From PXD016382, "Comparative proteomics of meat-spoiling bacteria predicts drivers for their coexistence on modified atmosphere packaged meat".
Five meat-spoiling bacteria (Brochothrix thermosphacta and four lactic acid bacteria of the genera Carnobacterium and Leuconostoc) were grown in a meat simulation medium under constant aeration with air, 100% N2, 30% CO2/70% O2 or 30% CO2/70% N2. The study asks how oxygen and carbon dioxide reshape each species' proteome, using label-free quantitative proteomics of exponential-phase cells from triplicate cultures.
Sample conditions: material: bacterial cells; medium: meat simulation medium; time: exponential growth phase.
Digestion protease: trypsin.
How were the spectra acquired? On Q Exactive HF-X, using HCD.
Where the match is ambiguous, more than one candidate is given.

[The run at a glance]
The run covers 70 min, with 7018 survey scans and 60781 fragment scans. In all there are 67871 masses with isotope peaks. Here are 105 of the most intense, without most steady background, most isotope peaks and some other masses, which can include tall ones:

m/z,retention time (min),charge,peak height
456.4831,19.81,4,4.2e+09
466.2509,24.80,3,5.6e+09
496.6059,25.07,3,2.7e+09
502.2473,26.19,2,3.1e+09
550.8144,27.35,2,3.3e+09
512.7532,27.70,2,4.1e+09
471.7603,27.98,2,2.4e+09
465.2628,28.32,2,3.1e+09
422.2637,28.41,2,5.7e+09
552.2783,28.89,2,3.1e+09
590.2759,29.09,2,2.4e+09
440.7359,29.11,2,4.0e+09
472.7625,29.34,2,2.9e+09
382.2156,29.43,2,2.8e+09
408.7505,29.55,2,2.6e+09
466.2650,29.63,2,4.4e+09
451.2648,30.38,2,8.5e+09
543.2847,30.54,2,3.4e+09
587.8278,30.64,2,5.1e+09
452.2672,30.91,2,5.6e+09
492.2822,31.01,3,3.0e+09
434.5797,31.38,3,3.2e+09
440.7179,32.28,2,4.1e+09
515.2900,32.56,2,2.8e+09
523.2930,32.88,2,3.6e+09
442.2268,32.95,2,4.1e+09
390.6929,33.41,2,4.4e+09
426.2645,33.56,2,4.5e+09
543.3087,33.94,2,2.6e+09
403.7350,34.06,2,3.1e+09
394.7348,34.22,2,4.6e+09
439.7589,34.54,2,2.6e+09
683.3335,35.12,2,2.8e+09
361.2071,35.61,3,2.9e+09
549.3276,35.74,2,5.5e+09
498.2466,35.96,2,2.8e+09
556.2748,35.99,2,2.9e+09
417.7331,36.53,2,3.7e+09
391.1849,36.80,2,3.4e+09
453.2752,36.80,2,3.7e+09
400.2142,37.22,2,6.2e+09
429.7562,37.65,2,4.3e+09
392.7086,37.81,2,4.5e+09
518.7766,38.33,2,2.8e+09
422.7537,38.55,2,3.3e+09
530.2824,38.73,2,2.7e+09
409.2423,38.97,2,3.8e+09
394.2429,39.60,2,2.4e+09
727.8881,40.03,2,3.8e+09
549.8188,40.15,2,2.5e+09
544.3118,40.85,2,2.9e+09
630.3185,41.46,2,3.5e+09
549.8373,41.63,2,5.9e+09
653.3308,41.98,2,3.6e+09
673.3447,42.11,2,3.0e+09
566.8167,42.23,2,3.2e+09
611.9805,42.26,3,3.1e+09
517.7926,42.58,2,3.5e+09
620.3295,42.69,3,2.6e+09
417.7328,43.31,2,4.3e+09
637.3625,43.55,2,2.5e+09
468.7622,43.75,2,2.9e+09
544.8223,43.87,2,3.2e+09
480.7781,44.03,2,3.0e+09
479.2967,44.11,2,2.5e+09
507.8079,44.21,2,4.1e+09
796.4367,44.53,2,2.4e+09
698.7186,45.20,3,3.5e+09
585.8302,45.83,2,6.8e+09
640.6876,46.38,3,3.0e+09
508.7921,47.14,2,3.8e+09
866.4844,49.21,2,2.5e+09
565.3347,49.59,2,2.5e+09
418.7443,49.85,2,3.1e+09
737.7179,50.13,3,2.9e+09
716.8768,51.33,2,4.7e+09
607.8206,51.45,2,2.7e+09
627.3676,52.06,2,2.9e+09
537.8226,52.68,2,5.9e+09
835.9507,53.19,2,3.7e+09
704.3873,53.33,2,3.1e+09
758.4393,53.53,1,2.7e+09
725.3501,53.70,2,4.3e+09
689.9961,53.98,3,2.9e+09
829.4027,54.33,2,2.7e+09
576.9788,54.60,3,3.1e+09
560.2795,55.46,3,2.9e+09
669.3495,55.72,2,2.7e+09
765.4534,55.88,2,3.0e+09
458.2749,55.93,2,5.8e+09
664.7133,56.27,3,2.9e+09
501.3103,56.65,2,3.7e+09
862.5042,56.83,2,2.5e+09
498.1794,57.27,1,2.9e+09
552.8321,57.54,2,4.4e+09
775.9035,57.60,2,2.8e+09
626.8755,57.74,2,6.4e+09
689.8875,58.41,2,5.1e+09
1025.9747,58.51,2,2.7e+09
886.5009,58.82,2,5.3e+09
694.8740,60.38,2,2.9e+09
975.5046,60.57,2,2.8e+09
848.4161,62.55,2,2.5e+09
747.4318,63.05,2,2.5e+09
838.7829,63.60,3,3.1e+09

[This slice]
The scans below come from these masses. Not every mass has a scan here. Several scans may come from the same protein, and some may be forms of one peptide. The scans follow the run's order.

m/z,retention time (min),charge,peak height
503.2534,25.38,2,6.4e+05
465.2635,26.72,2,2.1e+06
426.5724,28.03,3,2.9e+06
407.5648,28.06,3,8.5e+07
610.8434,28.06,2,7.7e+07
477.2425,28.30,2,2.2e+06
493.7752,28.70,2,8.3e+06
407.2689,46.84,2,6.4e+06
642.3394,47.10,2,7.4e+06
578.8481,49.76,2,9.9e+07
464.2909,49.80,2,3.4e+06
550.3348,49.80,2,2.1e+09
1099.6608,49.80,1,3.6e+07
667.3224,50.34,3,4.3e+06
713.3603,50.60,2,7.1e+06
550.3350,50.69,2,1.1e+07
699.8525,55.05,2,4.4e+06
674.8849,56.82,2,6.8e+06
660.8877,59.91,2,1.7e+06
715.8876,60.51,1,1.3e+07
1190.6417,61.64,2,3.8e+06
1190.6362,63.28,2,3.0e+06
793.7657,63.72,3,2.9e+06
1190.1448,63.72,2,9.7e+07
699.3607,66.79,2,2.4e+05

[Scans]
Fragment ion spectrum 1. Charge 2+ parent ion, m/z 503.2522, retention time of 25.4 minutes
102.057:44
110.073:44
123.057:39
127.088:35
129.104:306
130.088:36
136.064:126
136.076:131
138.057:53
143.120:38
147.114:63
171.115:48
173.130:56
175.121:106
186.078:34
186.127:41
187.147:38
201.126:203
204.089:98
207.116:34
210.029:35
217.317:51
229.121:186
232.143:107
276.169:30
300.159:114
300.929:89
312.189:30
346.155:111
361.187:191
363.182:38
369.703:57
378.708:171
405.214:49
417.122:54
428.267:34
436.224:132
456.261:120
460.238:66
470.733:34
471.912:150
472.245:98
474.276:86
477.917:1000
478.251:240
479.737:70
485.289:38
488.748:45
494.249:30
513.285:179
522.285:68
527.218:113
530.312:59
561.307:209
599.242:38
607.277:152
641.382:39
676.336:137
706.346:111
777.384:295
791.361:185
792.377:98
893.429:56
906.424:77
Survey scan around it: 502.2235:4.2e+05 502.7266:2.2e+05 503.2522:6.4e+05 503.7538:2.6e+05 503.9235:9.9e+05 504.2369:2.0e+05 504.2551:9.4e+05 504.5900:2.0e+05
Rank 1: VEAVSDETR - very high
From: Universal stress protein (KII88_08655, A0AB35G1F1)
Peak assignments:
y1+ 175.121
y2+ 276.169
y3+ 405.214
y5+ 607.277
y6+ 706.346
y7+ 777.384
y8+ 906.424
b2+ 229.121
b3+ 300.159
a2+ 201.126
precursor-H2O++ 494.249
imm E 102.057

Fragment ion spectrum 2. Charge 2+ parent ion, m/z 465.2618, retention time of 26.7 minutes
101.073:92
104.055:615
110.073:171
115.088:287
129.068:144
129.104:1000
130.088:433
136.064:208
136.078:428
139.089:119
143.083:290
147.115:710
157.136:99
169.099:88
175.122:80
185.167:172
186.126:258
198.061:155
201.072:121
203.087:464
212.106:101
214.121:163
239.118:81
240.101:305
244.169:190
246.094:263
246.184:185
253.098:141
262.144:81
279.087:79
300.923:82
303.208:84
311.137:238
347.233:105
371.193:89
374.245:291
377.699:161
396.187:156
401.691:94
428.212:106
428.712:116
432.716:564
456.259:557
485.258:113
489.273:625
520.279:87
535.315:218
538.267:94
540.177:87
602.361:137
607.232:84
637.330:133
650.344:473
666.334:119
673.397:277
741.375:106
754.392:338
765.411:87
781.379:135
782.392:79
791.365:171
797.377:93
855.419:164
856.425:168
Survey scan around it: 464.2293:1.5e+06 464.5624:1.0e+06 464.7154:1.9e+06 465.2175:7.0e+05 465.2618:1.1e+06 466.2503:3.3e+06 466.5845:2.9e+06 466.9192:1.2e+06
Rank 1: QQAIDAGVK - very high
From: Universal stress protein (KII88_08655, A0AB35G1F1)
Peak assignments:
y1+ 147.115
y2+ 246.184
y3+ 303.208
y4+ 374.245
y5+ 489.273
y6+ 602.361
y7+ 673.397
y1-H2O+ 129.104
y1-NH3+ 130.088
b2-H2O+ 239.118
b2-NH3+ 240.101
b3-NH3+ 311.137
b5-H2O+ 538.267
b7-H2O+ 666.334
a1+ 101.073
precursor-H2O++ 456.259
Likely interfering peptide: MM[+15.9949]DSTTVK, charge 2, m/z 464.72; its peaks: b2+ 279.087, y3+ 347.233, y5+ 535.315, y6+ 650.344, y7+ 797.377

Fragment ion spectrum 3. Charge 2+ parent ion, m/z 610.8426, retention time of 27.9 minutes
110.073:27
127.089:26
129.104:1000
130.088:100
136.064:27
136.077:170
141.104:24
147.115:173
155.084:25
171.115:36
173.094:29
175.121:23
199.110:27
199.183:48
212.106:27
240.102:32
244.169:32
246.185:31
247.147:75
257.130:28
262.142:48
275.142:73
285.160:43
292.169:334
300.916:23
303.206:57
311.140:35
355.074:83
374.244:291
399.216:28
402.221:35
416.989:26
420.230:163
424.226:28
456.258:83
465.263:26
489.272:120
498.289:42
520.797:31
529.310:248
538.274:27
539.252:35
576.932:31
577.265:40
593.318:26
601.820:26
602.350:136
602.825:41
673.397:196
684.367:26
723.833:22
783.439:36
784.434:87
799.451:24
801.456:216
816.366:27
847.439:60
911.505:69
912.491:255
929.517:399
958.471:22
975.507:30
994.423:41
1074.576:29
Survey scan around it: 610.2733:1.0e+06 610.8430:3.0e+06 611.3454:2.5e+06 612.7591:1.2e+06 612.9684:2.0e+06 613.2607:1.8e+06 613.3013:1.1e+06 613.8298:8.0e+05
Compared with scan 2, this peptide measures about 291.16 Da heavier. Shared peaks include that scan's y1+, y2+, y3+, y4+, y5+ and y7+.
Rank 1: YKQQAIDAGVK - very high
From: Universal stress protein (KII88_08655, A0AB35G1F1)
Peak assignments:
y1+ 147.115
y2+ 246.185
y3+ 303.206
y4+ 374.244
y5+ 489.272
y7+ 673.397
y8+ 801.456
y9+ 929.517
y9++ 465.263
y10++ 529.310
b2+ 292.169
b3+ 420.230
b7+ 847.439
b7++ 424.226
b9+ 975.507
b10+ 1074.576
y1-H2O+ 129.104
y1-NH3+ 130.088
y8-H2O+ 783.439
y8-NH3+ 784.434
y9-H2O+ 911.505
y9-NH3+ 912.491
y9-H2O++ 456.258
y10-NH3++ 520.797
b2-NH3+ 275.142
b3-H2O+ 402.221
b9-NH3+ 958.471
QQ internal 257.130
imm Y 136.077

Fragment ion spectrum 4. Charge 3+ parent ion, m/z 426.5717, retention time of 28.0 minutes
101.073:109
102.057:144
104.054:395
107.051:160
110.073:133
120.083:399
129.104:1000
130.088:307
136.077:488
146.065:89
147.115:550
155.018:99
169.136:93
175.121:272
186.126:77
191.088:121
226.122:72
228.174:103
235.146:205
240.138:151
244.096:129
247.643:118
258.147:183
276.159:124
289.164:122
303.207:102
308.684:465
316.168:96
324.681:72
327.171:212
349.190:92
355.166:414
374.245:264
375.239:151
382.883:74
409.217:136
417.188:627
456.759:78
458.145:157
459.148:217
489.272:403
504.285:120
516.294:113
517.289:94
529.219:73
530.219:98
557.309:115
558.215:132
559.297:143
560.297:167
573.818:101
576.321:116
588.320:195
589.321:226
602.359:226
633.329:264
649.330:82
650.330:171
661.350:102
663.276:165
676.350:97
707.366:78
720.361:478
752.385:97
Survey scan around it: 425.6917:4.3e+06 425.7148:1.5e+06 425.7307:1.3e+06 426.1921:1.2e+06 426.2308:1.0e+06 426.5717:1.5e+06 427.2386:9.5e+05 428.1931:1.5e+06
Relative to scan 3, the neutral mass is about 57.02 Da heavier. The peaks in common include that scan's y1+, y3+, y4+ and y5+. Shifted by that mass: scan 3's b2+ to 349.190.
Rank 1: [+57.0215]-YKQQAIDAGVK - low / YK[+57.0215]QQAIDAGVK - very low
From: Universal stress protein (KII88_08655, A0AB35G1F1), if the peptide is right
Peak assignments for the first candidate:
y1+ 147.115
y3+ 303.207
y4+ 374.245
y5+ 489.272
y6+ 602.359
b2+ 349.190
b5+ 676.350
y1-H2O+ 129.104
y1-NH3+ 130.088
y2-H2O+ 228.174
imm Q 101.073
imm Y 136.077

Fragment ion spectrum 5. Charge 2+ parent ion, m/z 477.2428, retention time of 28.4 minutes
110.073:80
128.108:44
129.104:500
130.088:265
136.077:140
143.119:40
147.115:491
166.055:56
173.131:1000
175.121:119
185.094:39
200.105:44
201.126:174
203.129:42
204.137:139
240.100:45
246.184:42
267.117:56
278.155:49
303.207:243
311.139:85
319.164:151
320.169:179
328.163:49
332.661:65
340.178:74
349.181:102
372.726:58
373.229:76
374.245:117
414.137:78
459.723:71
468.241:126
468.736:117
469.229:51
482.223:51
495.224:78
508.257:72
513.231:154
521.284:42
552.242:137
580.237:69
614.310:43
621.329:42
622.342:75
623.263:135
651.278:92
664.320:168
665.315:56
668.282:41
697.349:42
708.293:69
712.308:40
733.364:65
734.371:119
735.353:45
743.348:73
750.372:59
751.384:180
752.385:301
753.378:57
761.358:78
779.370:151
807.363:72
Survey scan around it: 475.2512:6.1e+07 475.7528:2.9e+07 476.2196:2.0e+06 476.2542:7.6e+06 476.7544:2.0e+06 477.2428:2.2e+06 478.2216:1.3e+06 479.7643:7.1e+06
Against scan 2, the neutral mass is about 23.96 Da heavier. Recurring here: that scan's y1+, y2+, y3+ and y4+. Moved by the same mass: scan 2's y5+ to 513.231, y7+ to 697.349.
Rank 1: QQAIDAGVK with an aluminium ion in place of three protons (+23.958 Da); the site is not settled - high
From: Universal stress protein (KII88_08655, A0AB35G1F1)
Peak assignments:
y1+ 147.115
y2+ 246.184
y3+ 303.207
y4+ 374.245
y5+ 513.231
y7+ 697.349
y7++ 349.181
b3+ 328.163
b5+ 580.237
b6+ 651.278
b7+ 708.293
b8+ 807.363
y1-H2O+ 129.104
y1-NH3+ 130.088
y5-H2O+ 495.224
y7-H2O++ 340.178
b2-NH3+ 240.100
b3-NH3+ 311.139
a5+ 552.242
a8+ 779.370
precursor-H2O++ 468.241
precursor-NH3++ 468.736

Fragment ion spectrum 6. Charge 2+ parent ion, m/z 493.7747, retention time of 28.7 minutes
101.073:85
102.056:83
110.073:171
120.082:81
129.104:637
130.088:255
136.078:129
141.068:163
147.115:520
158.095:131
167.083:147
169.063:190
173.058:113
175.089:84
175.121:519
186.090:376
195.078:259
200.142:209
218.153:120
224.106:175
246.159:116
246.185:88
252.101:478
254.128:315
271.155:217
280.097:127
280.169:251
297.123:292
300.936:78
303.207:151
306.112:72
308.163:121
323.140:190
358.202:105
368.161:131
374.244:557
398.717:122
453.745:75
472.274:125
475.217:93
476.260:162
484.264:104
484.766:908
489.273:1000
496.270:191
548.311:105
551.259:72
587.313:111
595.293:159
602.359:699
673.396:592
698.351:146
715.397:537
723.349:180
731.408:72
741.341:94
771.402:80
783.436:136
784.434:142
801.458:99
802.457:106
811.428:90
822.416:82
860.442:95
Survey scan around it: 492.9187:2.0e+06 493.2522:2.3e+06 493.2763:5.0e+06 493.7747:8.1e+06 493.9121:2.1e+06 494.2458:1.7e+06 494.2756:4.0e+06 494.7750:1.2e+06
Against scan 2, this peptide measures about 57.03 Da heavier. Recurring here: that scan's y1+, y2+, y3+, y4+, y5+, y6+ and y7+.
Rank 1: [+57.0215]-QQAIDAGVK - moderate
From: Universal stress protein (KII88_08655, A0AB35G1F1), if the peptide is right
Peak assignments:
y1+ 147.115
y2+ 246.185
y3+ 303.207
y4+ 374.244
y5+ 489.273
y6+ 602.359
y7+ 673.396
y8+ 801.458
b1+ 186.090
y1-H2O+ 129.104
y1-NH3+ 130.088
y8-NH3+ 784.434
b2-NH3+ 297.123
b3-NH3+ 368.161
b5-H2O+ 595.293
b7-H2O+ 723.349
b8-H2O+ 822.416
a1+ 158.095
precursor-H2O++ 484.766
imm Q 101.073

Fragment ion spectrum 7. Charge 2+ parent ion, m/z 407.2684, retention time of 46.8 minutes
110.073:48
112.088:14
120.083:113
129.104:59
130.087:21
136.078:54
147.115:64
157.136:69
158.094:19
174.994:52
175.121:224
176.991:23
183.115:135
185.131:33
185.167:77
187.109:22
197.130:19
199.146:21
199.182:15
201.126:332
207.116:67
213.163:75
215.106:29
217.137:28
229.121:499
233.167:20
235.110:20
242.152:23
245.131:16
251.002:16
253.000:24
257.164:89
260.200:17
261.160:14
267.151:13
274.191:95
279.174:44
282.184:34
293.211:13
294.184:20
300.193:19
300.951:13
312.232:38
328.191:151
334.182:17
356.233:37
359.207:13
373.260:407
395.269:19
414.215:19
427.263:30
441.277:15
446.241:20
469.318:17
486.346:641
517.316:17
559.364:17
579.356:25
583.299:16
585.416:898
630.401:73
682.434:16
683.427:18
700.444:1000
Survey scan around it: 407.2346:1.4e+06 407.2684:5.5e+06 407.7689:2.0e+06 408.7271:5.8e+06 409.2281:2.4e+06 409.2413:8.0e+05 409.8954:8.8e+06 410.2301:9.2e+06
Rank 1: IDVLVVR - very high
From: Universal stress protein (KII88_08655, A0AB35G1F1)
Peak assignments:
y1+ 175.121
y2+ 274.191
y3+ 373.260
y4+ 486.346
y5+ 585.416
y5++ 293.211
y6+ 700.444
b2+ 229.121
b3+ 328.191
b4+ 441.277
y1-NH3+ 158.094
y2-NH3+ 257.164
y3-NH3+ 356.233
y4-NH3+ 469.318
y6-H2O+ 682.434
a2+ 201.126
a3+ 300.193
VL-CO internal 185.167
DV-CO internal 187.109
VV internal 199.146
VL internal 213.163
DV internal 215.106
VLV internal 312.232
DVLV internal 427.263
imm R-NH3 112.088

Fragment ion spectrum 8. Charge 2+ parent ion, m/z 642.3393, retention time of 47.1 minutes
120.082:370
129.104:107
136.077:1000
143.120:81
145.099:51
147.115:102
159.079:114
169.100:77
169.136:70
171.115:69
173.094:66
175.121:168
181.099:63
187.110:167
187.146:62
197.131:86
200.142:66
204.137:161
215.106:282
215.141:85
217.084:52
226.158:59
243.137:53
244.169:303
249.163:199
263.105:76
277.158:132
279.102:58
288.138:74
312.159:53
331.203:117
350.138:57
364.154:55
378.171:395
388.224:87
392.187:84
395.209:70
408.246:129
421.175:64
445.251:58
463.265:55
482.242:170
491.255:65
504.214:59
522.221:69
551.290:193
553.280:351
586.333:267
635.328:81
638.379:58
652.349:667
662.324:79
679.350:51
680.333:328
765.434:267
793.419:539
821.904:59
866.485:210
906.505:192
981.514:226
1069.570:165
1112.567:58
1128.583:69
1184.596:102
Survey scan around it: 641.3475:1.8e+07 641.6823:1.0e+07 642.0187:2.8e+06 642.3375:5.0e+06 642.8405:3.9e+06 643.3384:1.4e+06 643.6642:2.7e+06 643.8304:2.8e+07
Rank 1: VDYLIEYGSPK - very high
From: Universal stress protein (KII88_08655, A0AB35G1F1)
Peak assignments:
y1+ 147.115
y2+ 244.169
y3+ 331.203
y4+ 388.224
y5+ 551.290
y6+ 680.333
y7+ 793.419
y8+ 906.505
y9+ 1069.570
y10+ 1184.596
b2+ 215.106
b3+ 378.171
b4+ 491.255
y1-H2O+ 129.104
y2-H2O+ 226.158
y6-H2O+ 662.324
b5-H2O+ 586.333
a2+ 187.110
a4+ 463.265
IE-CO internal 215.141
IE internal 243.137
YL-CO internal 249.163
YL internal 277.158
DY internal 279.102
EYG internal 350.138
DYL internal 392.187
imm Y 136.077

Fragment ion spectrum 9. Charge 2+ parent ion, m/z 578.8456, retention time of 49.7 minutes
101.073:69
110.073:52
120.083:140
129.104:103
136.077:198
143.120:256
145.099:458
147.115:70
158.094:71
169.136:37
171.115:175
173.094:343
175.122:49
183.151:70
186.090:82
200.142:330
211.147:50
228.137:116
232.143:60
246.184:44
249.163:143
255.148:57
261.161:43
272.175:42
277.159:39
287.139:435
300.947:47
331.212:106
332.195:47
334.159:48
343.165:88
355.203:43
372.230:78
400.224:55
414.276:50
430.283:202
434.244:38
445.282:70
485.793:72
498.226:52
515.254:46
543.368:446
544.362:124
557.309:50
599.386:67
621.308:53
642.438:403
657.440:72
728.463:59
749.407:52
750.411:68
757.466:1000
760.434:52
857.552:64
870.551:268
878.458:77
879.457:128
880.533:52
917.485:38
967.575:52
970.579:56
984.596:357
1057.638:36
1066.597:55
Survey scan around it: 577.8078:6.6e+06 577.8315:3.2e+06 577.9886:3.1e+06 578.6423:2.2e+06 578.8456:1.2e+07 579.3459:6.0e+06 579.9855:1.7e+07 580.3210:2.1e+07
Rank 1: TANIDVLVVRG - very high
From: Universal stress protein (KII88_08655, A0AB35G1F1)
Peak assignments:
y2+ 232.143
y3+ 331.212
y4+ 430.283
y5+ 543.368
y6+ 642.438
y7+ 757.466
y8+ 870.551
y9+ 984.596
b2+ 173.094
b3+ 287.139
b4+ 400.224
b5+ 515.254
y9-NH3+ 967.575
b5-NH3+ 498.226
a2+ 145.099
a4+ 372.230
AN-CO internal 158.094
AN internal 186.090
NI-CO internal 200.142
NI internal 228.137
NID internal 343.165

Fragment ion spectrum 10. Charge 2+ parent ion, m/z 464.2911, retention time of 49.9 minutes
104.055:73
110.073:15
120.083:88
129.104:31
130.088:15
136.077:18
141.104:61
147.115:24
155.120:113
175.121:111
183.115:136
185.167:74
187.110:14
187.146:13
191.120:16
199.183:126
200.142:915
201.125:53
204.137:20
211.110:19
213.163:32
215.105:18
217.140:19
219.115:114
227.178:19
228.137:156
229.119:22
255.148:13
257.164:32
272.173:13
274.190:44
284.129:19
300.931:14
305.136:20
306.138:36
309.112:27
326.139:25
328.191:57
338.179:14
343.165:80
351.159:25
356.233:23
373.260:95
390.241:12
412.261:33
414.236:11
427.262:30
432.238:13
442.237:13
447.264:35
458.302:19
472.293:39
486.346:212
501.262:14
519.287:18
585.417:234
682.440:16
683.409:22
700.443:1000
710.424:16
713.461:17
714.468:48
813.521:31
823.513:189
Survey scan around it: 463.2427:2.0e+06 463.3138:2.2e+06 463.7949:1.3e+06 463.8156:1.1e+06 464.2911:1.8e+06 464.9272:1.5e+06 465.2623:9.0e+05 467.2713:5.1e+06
Compared with scan 7, this peptide measures about 114.05 Da heavier. Shared peaks include scan 7's y1+, y2+, y3+, y4+, y5+ and y6+. Shifted by that mass: that scan's b2+ to 343.165 (b3+ here), b3+ to 442.237 (b4+ here).
Rank 1: NIDVLVVR - very high
From: Universal stress protein (KII88_08655, A0AB35G1F1)
Peak assignments:
y1+ 175.121
y2+ 274.190
y3+ 373.260
y4+ 486.346
y5+ 585.417
y6+ 700.443
b2+ 228.137
b3+ 343.165
b4+ 442.237
y2-NH3+ 257.164
y3-NH3+ 356.233
b2-NH3+ 211.110
b3-NH3+ 326.139
a2+ 200.142
VL-CO internal 185.167
DV-CO internal 187.110
ID-CO internal 201.125
VL internal 213.163
DV internal 215.105
ID internal 229.119
IDV internal 328.191
DVLV internal 427.262

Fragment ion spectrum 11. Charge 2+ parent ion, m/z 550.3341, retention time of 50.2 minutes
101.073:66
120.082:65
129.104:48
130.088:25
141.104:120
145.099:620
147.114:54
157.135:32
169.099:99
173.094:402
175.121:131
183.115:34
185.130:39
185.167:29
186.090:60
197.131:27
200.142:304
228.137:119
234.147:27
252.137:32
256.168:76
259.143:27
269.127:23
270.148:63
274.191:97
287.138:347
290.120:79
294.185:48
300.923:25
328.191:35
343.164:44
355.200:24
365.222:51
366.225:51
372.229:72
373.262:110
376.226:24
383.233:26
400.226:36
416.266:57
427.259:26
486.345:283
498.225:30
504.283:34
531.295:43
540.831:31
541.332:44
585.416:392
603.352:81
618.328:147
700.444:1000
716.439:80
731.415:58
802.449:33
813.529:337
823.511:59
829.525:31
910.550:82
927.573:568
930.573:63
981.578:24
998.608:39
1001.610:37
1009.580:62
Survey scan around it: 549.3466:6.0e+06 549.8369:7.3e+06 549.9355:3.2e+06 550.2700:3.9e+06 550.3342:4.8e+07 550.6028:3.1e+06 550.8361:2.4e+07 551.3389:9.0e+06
Compared with scan 9, this peptide measures about 57.02 Da lighter. Recurring here: scan 9's b2+, b3+ and b4+. Shifted by that mass: that scan's y2+ to 175.121 (y1+ here), y3+ to 274.191 (y2+ here), y4+ to 373.262 (y3+ here), y5+ to 486.345 (y4+ here), y6+ to 585.416 (y5+ here).
Rank 1: TANIDVLVVR - very high
From: Universal stress protein (KII88_08655, A0AB35G1F1)
Peak assignments:
y1+ 175.121
y2+ 274.191
y3+ 373.262
y4+ 486.345
y5+ 585.416
y6+ 700.444
y7+ 813.529
y8+ 927.573
y9+ 998.608
b2+ 173.094
b3+ 287.138
b4+ 400.226
y8-NH3+ 910.550
y9-NH3+ 981.578
b3-H2O+ 269.127
b5-NH3+ 498.225
a2+ 145.099
a3+ 259.143
a4+ 372.229
precursor-H2O++ 541.332
AN internal 186.090
NI-CO internal 200.142
NI internal 228.137
IDV internal 328.191
NID internal 343.164
DVLV internal 427.259

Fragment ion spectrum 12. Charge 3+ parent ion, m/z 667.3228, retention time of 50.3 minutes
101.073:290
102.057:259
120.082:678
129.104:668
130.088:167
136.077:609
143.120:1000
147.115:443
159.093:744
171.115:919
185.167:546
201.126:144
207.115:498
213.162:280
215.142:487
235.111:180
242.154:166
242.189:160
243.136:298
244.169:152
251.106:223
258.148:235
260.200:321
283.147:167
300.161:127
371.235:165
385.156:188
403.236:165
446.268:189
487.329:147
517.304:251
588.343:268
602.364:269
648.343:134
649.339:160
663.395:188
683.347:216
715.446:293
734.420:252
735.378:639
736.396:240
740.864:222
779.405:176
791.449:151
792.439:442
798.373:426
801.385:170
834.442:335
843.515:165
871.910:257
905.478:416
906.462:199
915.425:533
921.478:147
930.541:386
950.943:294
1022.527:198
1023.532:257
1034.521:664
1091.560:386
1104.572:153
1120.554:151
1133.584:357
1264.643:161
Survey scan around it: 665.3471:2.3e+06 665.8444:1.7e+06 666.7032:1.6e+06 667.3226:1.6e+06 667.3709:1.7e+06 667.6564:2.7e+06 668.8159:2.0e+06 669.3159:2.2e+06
Rank 1: VASFDDTMVEAVSDETRK - very high
From: Universal stress protein (KII88_08655, A0AB35G1F1)
Peak assignments:
y1+ 147.115
y5+ 648.343
y6+ 735.378
y7+ 834.442
y8+ 905.478
y9+ 1034.521
y10+ 1133.584
y11+ 1264.643
y12++ 683.347
y13++ 740.864
y14++ 798.373
y15++ 871.910
y16++ 915.425
y17++ 950.943
b2+ 171.115
b3+ 258.148
y1-H2O+ 129.104
y1-NH3+ 130.088
a2+ 143.120
VEA internal 300.161
imm E 102.057
imm F 120.082

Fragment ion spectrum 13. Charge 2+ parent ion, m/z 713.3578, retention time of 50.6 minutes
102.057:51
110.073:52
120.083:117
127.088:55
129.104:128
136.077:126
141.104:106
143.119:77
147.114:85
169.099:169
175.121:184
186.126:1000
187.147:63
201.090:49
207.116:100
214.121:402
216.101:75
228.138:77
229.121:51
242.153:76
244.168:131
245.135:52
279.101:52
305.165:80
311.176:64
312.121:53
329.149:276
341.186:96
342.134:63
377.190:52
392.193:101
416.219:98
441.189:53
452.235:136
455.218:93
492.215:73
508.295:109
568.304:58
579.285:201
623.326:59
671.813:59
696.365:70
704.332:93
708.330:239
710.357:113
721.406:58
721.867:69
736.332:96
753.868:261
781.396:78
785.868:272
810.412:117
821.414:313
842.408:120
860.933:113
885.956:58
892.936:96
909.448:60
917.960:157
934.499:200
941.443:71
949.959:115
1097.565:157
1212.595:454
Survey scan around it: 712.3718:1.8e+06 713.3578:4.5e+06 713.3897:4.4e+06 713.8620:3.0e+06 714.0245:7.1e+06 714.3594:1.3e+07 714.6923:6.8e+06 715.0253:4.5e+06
Rank 1: NVDYLIEYGS[+27.9949]PK - high
From: Universal stress protein (KII88_08655, A0AB35G1F1)
Peak assignments:
y1+ 147.114
y2+ 244.168
y4+ 416.219
y5+ 579.285
y6+ 708.330
y7+ 821.414
y8+ 934.499
y9+ 1097.565
y10+ 1212.595
b2+ 214.121
b3+ 329.149
b4+ 492.215
y1-H2O+ 129.104
y3-H2O+ 341.186
b3-NH3+ 312.121
a2+ 186.126
DY internal 279.101
imm E 102.057
imm Y 136.077

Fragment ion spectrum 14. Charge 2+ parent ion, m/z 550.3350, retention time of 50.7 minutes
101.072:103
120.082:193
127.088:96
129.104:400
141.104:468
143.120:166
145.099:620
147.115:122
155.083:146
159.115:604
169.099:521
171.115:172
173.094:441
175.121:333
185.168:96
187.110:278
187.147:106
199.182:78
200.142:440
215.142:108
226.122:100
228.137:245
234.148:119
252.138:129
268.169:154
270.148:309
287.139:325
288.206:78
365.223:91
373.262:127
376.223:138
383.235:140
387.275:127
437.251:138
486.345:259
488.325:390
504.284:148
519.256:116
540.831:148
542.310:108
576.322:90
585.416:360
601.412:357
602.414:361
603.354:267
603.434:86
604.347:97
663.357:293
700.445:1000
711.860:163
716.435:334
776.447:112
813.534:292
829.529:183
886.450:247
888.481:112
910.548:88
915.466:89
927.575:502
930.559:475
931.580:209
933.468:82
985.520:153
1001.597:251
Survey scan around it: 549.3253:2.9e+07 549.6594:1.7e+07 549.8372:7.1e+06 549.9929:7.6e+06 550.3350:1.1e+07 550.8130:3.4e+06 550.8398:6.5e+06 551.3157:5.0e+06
Same precursor as scan 11 and at about the same time. Recurring here: that scan's b3+, y1+, y3+, y4+, y5+, y6+, y7+ and y8+.
Rank 1: TANIDVLVVR - very high
From: Universal stress protein (KII88_08655, A0AB35G1F1)
Peak assignments:
y1+ 175.121
y3+ 373.262
y4+ 486.345
y5+ 585.416
y6+ 700.445
y7+ 813.534
y8+ 927.575
b2+ 173.094
b3+ 287.139
y8-NH3+ 910.548
b2-H2O+ 155.083
a2+ 145.099

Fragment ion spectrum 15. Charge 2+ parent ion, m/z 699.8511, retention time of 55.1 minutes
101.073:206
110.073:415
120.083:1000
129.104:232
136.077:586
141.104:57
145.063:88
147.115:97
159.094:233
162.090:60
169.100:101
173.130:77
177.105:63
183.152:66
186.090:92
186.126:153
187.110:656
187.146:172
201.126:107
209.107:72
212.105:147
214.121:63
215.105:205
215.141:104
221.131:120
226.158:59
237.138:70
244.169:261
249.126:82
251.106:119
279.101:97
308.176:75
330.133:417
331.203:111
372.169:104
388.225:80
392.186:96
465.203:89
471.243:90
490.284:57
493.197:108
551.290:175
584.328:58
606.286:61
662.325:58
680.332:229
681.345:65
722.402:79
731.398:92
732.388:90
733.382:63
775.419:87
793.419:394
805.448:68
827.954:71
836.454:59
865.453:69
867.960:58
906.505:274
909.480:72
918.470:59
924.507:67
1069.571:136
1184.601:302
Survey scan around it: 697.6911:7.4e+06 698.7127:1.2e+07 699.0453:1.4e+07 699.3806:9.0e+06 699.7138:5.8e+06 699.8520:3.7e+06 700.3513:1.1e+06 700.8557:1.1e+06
Compared with scan 8, the neutral mass is about 115.02 Da heavier. Recurring here: scan 8's y3+, y4+, y5+, y6+, y7+, y8+, y9+ and y10+. Shifted by that mass: that scan's b2+ to 330.133 (b3+ here), b3+ to 493.197 (b4+ here), b4+ to 606.286 (b5+ here).
Rank 1: N[+0.9840]VDYLIEYGSPK - very high
From: Universal stress protein (KII88_08655, A0AB35G1F1)
Peak assignments:
y1+ 147.115
y2+ 244.169
y3+ 331.203
y4+ 388.225
y5+ 551.290
y6+ 680.332
y7+ 793.419
y8+ 906.505
y9+ 1069.571
y10+ 1184.601
b2+ 215.105
b3+ 330.133
b4+ 493.197
b5+ 606.286
y1-H2O+ 129.104
y2-H2O+ 226.158
y6-H2O+ 662.325
a2+ 187.110
a4+ 465.203
GS internal 145.063
DY-CO internal 251.106
DY internal 279.101
DYL internal 392.186
imm Y 136.077

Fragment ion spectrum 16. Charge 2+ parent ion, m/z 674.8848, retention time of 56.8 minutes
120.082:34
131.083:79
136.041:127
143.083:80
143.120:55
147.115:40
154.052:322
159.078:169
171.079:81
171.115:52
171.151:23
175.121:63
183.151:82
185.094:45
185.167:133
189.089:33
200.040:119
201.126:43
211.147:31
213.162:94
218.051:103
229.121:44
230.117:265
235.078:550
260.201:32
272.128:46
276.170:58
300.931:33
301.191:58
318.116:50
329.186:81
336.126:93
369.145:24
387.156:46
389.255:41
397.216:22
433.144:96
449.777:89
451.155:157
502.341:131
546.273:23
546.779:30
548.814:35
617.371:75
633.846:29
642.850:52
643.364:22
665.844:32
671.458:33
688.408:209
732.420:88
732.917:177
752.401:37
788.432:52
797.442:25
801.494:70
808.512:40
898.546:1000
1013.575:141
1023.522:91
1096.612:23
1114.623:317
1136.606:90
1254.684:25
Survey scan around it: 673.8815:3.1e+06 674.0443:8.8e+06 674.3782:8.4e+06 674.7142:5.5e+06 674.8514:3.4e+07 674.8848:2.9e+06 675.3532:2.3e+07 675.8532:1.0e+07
Rank 1: LVIGS[+27.9949]VTEFVTR - very low
From: Universal stress protein (KII88_08655, A0AB35G1F1), if the peptide is right
Peak assignments:
y1+ 175.121
y2+ 276.170
y6+ 752.401
y9+ 1023.522
y10+ 1136.606
b2+ 213.162
a2+ 185.167
imm F 120.082

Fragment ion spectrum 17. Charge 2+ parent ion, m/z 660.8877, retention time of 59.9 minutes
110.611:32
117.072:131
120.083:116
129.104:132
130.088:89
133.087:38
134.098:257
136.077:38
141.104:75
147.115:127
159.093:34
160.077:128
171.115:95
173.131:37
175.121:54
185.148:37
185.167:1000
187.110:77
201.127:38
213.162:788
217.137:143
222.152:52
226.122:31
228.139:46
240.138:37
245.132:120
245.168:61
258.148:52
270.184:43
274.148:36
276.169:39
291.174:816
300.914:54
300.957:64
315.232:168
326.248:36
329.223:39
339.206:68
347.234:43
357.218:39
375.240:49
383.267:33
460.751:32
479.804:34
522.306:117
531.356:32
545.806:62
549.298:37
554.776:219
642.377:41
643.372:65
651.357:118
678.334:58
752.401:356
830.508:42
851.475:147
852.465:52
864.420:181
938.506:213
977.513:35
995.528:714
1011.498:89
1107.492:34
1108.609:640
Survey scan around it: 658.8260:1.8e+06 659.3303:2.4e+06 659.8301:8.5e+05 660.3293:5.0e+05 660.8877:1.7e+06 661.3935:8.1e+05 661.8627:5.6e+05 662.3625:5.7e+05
Rank 1: LVIGSVTEFVTR - very high
From: Universal stress protein (KII88_08655, A0AB35G1F1)
Peak assignments:
y1+ 175.121
y2+ 276.169
y3+ 375.240
y4+ 522.306
y5+ 651.357
y6+ 752.401
y7+ 851.475
y8+ 938.506
y9+ 995.528
y10+ 1108.609
b2+ 213.162
b3+ 326.248
b4+ 383.267
y8-H2O++ 460.751
y9-H2O+ 977.513
y10-H2O++ 545.806
a2+ 185.167
IG internal 171.115
VT-CO internal 173.131
SV internal 187.110
VT internal 201.127
IGS-H2O internal 240.138
IGS internal 258.148
VIG internal 270.184
VIGS internal 357.218
imm F 120.083

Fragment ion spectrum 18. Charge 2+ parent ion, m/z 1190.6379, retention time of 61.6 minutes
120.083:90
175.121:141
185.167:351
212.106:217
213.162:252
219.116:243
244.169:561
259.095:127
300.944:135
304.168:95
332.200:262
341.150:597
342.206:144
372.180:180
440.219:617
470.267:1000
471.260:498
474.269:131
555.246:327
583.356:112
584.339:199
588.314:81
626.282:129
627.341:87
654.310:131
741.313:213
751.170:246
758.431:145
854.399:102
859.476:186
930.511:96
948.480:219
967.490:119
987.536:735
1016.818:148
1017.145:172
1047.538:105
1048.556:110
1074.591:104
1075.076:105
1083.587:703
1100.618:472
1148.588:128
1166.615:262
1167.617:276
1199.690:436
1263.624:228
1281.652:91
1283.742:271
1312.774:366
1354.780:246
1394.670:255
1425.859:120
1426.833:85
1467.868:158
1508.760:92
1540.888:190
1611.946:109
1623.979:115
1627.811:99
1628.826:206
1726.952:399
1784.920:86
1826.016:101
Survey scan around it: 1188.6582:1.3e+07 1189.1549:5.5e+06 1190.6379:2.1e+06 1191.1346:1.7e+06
Rank 1: DVPNEVN[+0.9840]ADIIVIGATGLNAVER - very high
From: Universal stress protein (KII88_08655, A0AB35G1F1)
Peak assignments:
y1+ 175.121
y2+ 304.168
y4+ 474.269
y5+ 588.314
y7+ 758.431
y8+ 859.476
y9+ 930.511
y10+ 987.536
y11+ 1100.618
y12+ 1199.690
y13+ 1312.774
y14+ 1425.859
y15+ 1540.888
y17+ 1726.952
y18+ 1826.016
y21++ 1083.587
b5+ 555.246
y21-NH3++ 1075.076
b12-NH3+ 1263.624
PNE internal 341.150
DII internal 342.206
VPNE internal 440.219
PNEVN[+0.9840]A internal 626.282

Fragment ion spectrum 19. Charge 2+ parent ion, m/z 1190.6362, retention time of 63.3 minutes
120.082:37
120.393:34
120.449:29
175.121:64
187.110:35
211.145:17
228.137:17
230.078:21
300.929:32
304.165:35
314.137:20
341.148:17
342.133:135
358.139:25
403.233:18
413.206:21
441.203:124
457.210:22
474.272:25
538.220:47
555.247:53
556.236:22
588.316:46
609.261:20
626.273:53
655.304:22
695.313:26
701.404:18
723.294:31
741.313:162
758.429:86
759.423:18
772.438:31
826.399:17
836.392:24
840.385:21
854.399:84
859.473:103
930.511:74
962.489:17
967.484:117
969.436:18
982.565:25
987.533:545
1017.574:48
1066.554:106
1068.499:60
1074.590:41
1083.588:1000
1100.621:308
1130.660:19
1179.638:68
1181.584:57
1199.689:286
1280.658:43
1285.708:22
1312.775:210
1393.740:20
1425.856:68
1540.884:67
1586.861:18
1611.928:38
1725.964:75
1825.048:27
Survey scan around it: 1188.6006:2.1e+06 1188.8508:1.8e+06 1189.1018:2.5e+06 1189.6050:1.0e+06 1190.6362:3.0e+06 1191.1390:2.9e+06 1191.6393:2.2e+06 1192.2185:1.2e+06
Same precursor as scan 18, but 2 min later. A modification may sit on another residue here, which would move the fragments between the two sites. The peaks in common include that scan's y9+, y10+, y11+, y12+, y13+, y14+, y15+ and y21++.
Rank 1: DVPN[+0.9840]EVNADIIVIGATGLNAVER - high
From: Universal stress protein (KII88_08655, A0AB35G1F1)
Peak assignments:
y1+ 175.121
y2+ 304.165
y3+ 403.233
y4+ 474.272
y5+ 588.316
y6+ 701.404
y7+ 758.429
y8+ 859.473
y9+ 930.511
y10+ 987.533
y11+ 1100.621
y12+ 1199.689
y13+ 1312.775
y14+ 1425.856
y15+ 1540.884
y16+ 1611.928
y17+ 1725.964
y18+ 1825.048
y21++ 1083.588
b5+ 556.236
b6+ 655.304
b8+ 840.385
b10+ 1068.499
b11+ 1181.584
b12+ 1280.658
b13+ 1393.740
y21-H2O++ 1074.590
b5-H2O+ 538.220
a2+ 187.110
LN internal 228.137
PN[+0.9840]E internal 342.133
VPN[+0.9840]E internal 441.203
PN[+0.9840]EVN internal 555.247

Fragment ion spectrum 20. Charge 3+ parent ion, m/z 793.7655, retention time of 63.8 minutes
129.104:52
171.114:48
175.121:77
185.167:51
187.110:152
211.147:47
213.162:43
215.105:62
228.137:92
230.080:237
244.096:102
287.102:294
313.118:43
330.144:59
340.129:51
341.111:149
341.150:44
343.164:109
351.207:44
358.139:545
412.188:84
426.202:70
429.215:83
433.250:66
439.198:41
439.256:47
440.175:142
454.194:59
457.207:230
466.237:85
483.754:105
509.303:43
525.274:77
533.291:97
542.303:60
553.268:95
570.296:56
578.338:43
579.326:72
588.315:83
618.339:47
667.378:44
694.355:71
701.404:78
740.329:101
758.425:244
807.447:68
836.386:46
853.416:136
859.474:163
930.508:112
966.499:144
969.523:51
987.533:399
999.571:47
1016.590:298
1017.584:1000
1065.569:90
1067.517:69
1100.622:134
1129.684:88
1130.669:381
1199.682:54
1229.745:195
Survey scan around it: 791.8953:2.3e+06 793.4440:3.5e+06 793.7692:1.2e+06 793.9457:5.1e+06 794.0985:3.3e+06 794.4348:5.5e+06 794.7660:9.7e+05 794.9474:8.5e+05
Compared with scan 19, this peptide measures about 0.98 Da lighter. Shared peaks include that scan's y5+, y6+, y7+, y8+, y9+, y10+, y11+ and y12+. Shifted by that mass: that scan's b10+ to 1067.517.
Rank 1: DVPNEVNADIIVIGATGLNAVER - very high
From: Universal stress protein (KII88_08655, A0AB35G1F1)
Peak assignments:
y1+ 175.121
y5+ 588.315
y6+ 701.404
y6++ 351.207
y7+ 758.425
y8+ 859.474
y9+ 930.508
y10+ 987.533
y11+ 1100.622
y12+ 1199.682
b2+ 215.105
b4+ 426.202
b10+ 1067.517
y10-H2O+ 969.523
y11-NH3++ 542.303
a2+ 187.110
PNE internal 341.150
NEV internal 343.164
Likely interfering peptide: NDGAVLPILDLNGFK, charge 2, m/z 793.44; its peaks: b2+ 230.080, b3+ 287.102, b4+ 358.139, b5+ 457.207, b6+ 570.296, y5+ 578.338, y9+ 1016.590

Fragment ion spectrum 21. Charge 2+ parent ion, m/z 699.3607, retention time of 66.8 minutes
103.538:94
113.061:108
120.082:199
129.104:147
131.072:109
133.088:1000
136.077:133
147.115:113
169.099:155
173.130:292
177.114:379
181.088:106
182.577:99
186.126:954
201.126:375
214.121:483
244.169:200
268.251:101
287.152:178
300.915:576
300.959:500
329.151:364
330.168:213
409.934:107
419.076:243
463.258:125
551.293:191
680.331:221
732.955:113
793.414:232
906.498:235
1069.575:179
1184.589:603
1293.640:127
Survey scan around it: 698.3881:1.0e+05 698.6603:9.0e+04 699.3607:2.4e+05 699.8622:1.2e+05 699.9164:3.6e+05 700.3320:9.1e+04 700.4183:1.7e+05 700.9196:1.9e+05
Compared with scan 15, this peptide measures about 0.98 Da lighter. Shared peaks include that scan's y1+, y2+, y5+, y6+, y7+, y8+, y9+ and y10+. Moved by the same mass: that scan's b2+ to 214.121, b3+ to 329.151.
Rank 1: NVDYLIEYGSPK - very high
From: Universal stress protein (KII88_08655, A0AB35G1F1)
Peak assignments:
y1+ 147.115
y2+ 244.169
y5+ 551.293
y6+ 680.331
y7+ 793.414
y8+ 906.498
y9+ 1069.575
y10+ 1184.589
b2+ 214.121
b3+ 329.151
y1-H2O+ 129.104
a2+ 186.126
imm Y 136.077

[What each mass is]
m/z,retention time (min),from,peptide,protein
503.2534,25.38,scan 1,VEAVSDETR,Universal stress protein (A0AB35G1F1)
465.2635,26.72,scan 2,QQAIDAGVK,Universal stress protein (A0AB35G1F1)
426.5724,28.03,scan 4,[+57.0215]-YKQQAIDAGVK (uncertain),"Universal stress protein (A0AB35G1F1), if the peptide is right"
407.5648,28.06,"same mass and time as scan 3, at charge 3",YKQQAIDAGVK,Universal stress protein (A0AB35G1F1)
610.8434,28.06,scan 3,YKQQAIDAGVK,Universal stress protein (A0AB35G1F1)
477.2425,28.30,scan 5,"QQAIDAGVK, carrying an aluminium ion in place of three protons (+23.958 Da) at an undetermined site",Universal stress protein (A0AB35G1F1)
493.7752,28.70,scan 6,[+57.0215]-QQAIDAGVK (uncertain),"Universal stress protein (A0AB35G1F1), if the peptide is right"
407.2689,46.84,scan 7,IDVLVVR,Universal stress protein (A0AB35G1F1)
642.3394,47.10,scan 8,VDYLIEYGSPK,Universal stress protein (A0AB35G1F1)
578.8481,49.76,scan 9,TANIDVLVVRG,Universal stress protein (A0AB35G1F1)
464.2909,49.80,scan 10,NIDVLVVR,Universal stress protein (A0AB35G1F1)
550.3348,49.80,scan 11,TANIDVLVVR,Universal stress protein (A0AB35G1F1)
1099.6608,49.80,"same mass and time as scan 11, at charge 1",TANIDVLVVR,Universal stress protein (A0AB35G1F1)
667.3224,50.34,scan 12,VASFDDTMVEAVSDETRK,Universal stress protein (A0AB35G1F1)
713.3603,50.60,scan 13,NVDYLIEYGS[+27.9949]PK,Universal stress protein (A0AB35G1F1)
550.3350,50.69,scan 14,TANIDVLVVR,Universal stress protein (A0AB35G1F1)
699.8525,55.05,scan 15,N[+0.9840]VDYLIEYGSPK,Universal stress protein (A0AB35G1F1)
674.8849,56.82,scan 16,LVIGS[+27.9949]VTEFVTR (only a guess),"Universal stress protein (A0AB35G1F1), if the peptide is right"
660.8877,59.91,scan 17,LVIGSVTEFVTR,Universal stress protein (A0AB35G1F1)
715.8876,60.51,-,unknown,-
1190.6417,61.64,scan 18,DVPNEVN[+0.9840]ADIIVIGATGLNAVER,Universal stress protein (A0AB35G1F1)
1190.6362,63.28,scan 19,DVPN[+0.9840]EVNADIIVIGATGLNAVER,Universal stress protein (A0AB35G1F1)
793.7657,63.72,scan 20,DVPNEVNADIIVIGATGLNAVER,Universal stress protein (A0AB35G1F1)
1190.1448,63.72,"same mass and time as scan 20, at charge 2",DVPNEVNADIIVIGATGLNAVER,Universal stress protein (A0AB35G1F1)
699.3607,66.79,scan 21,NVDYLIEYGSPK,Universal stress protein (A0AB35G1F1)

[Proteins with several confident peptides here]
- Scans 1, 2, 3, 5, 7, 8, 9, 10, 11, 12, 13, 14, 15, 17, 18, 19, 20 and 21: 12 peptides of Universal stress protein (KII88_08655, A0AB35G1F1). These scans cover residues 52-69, 74-96 and 102-147 of its 147 residues. Scans 4, 6 and 16 may belong here too.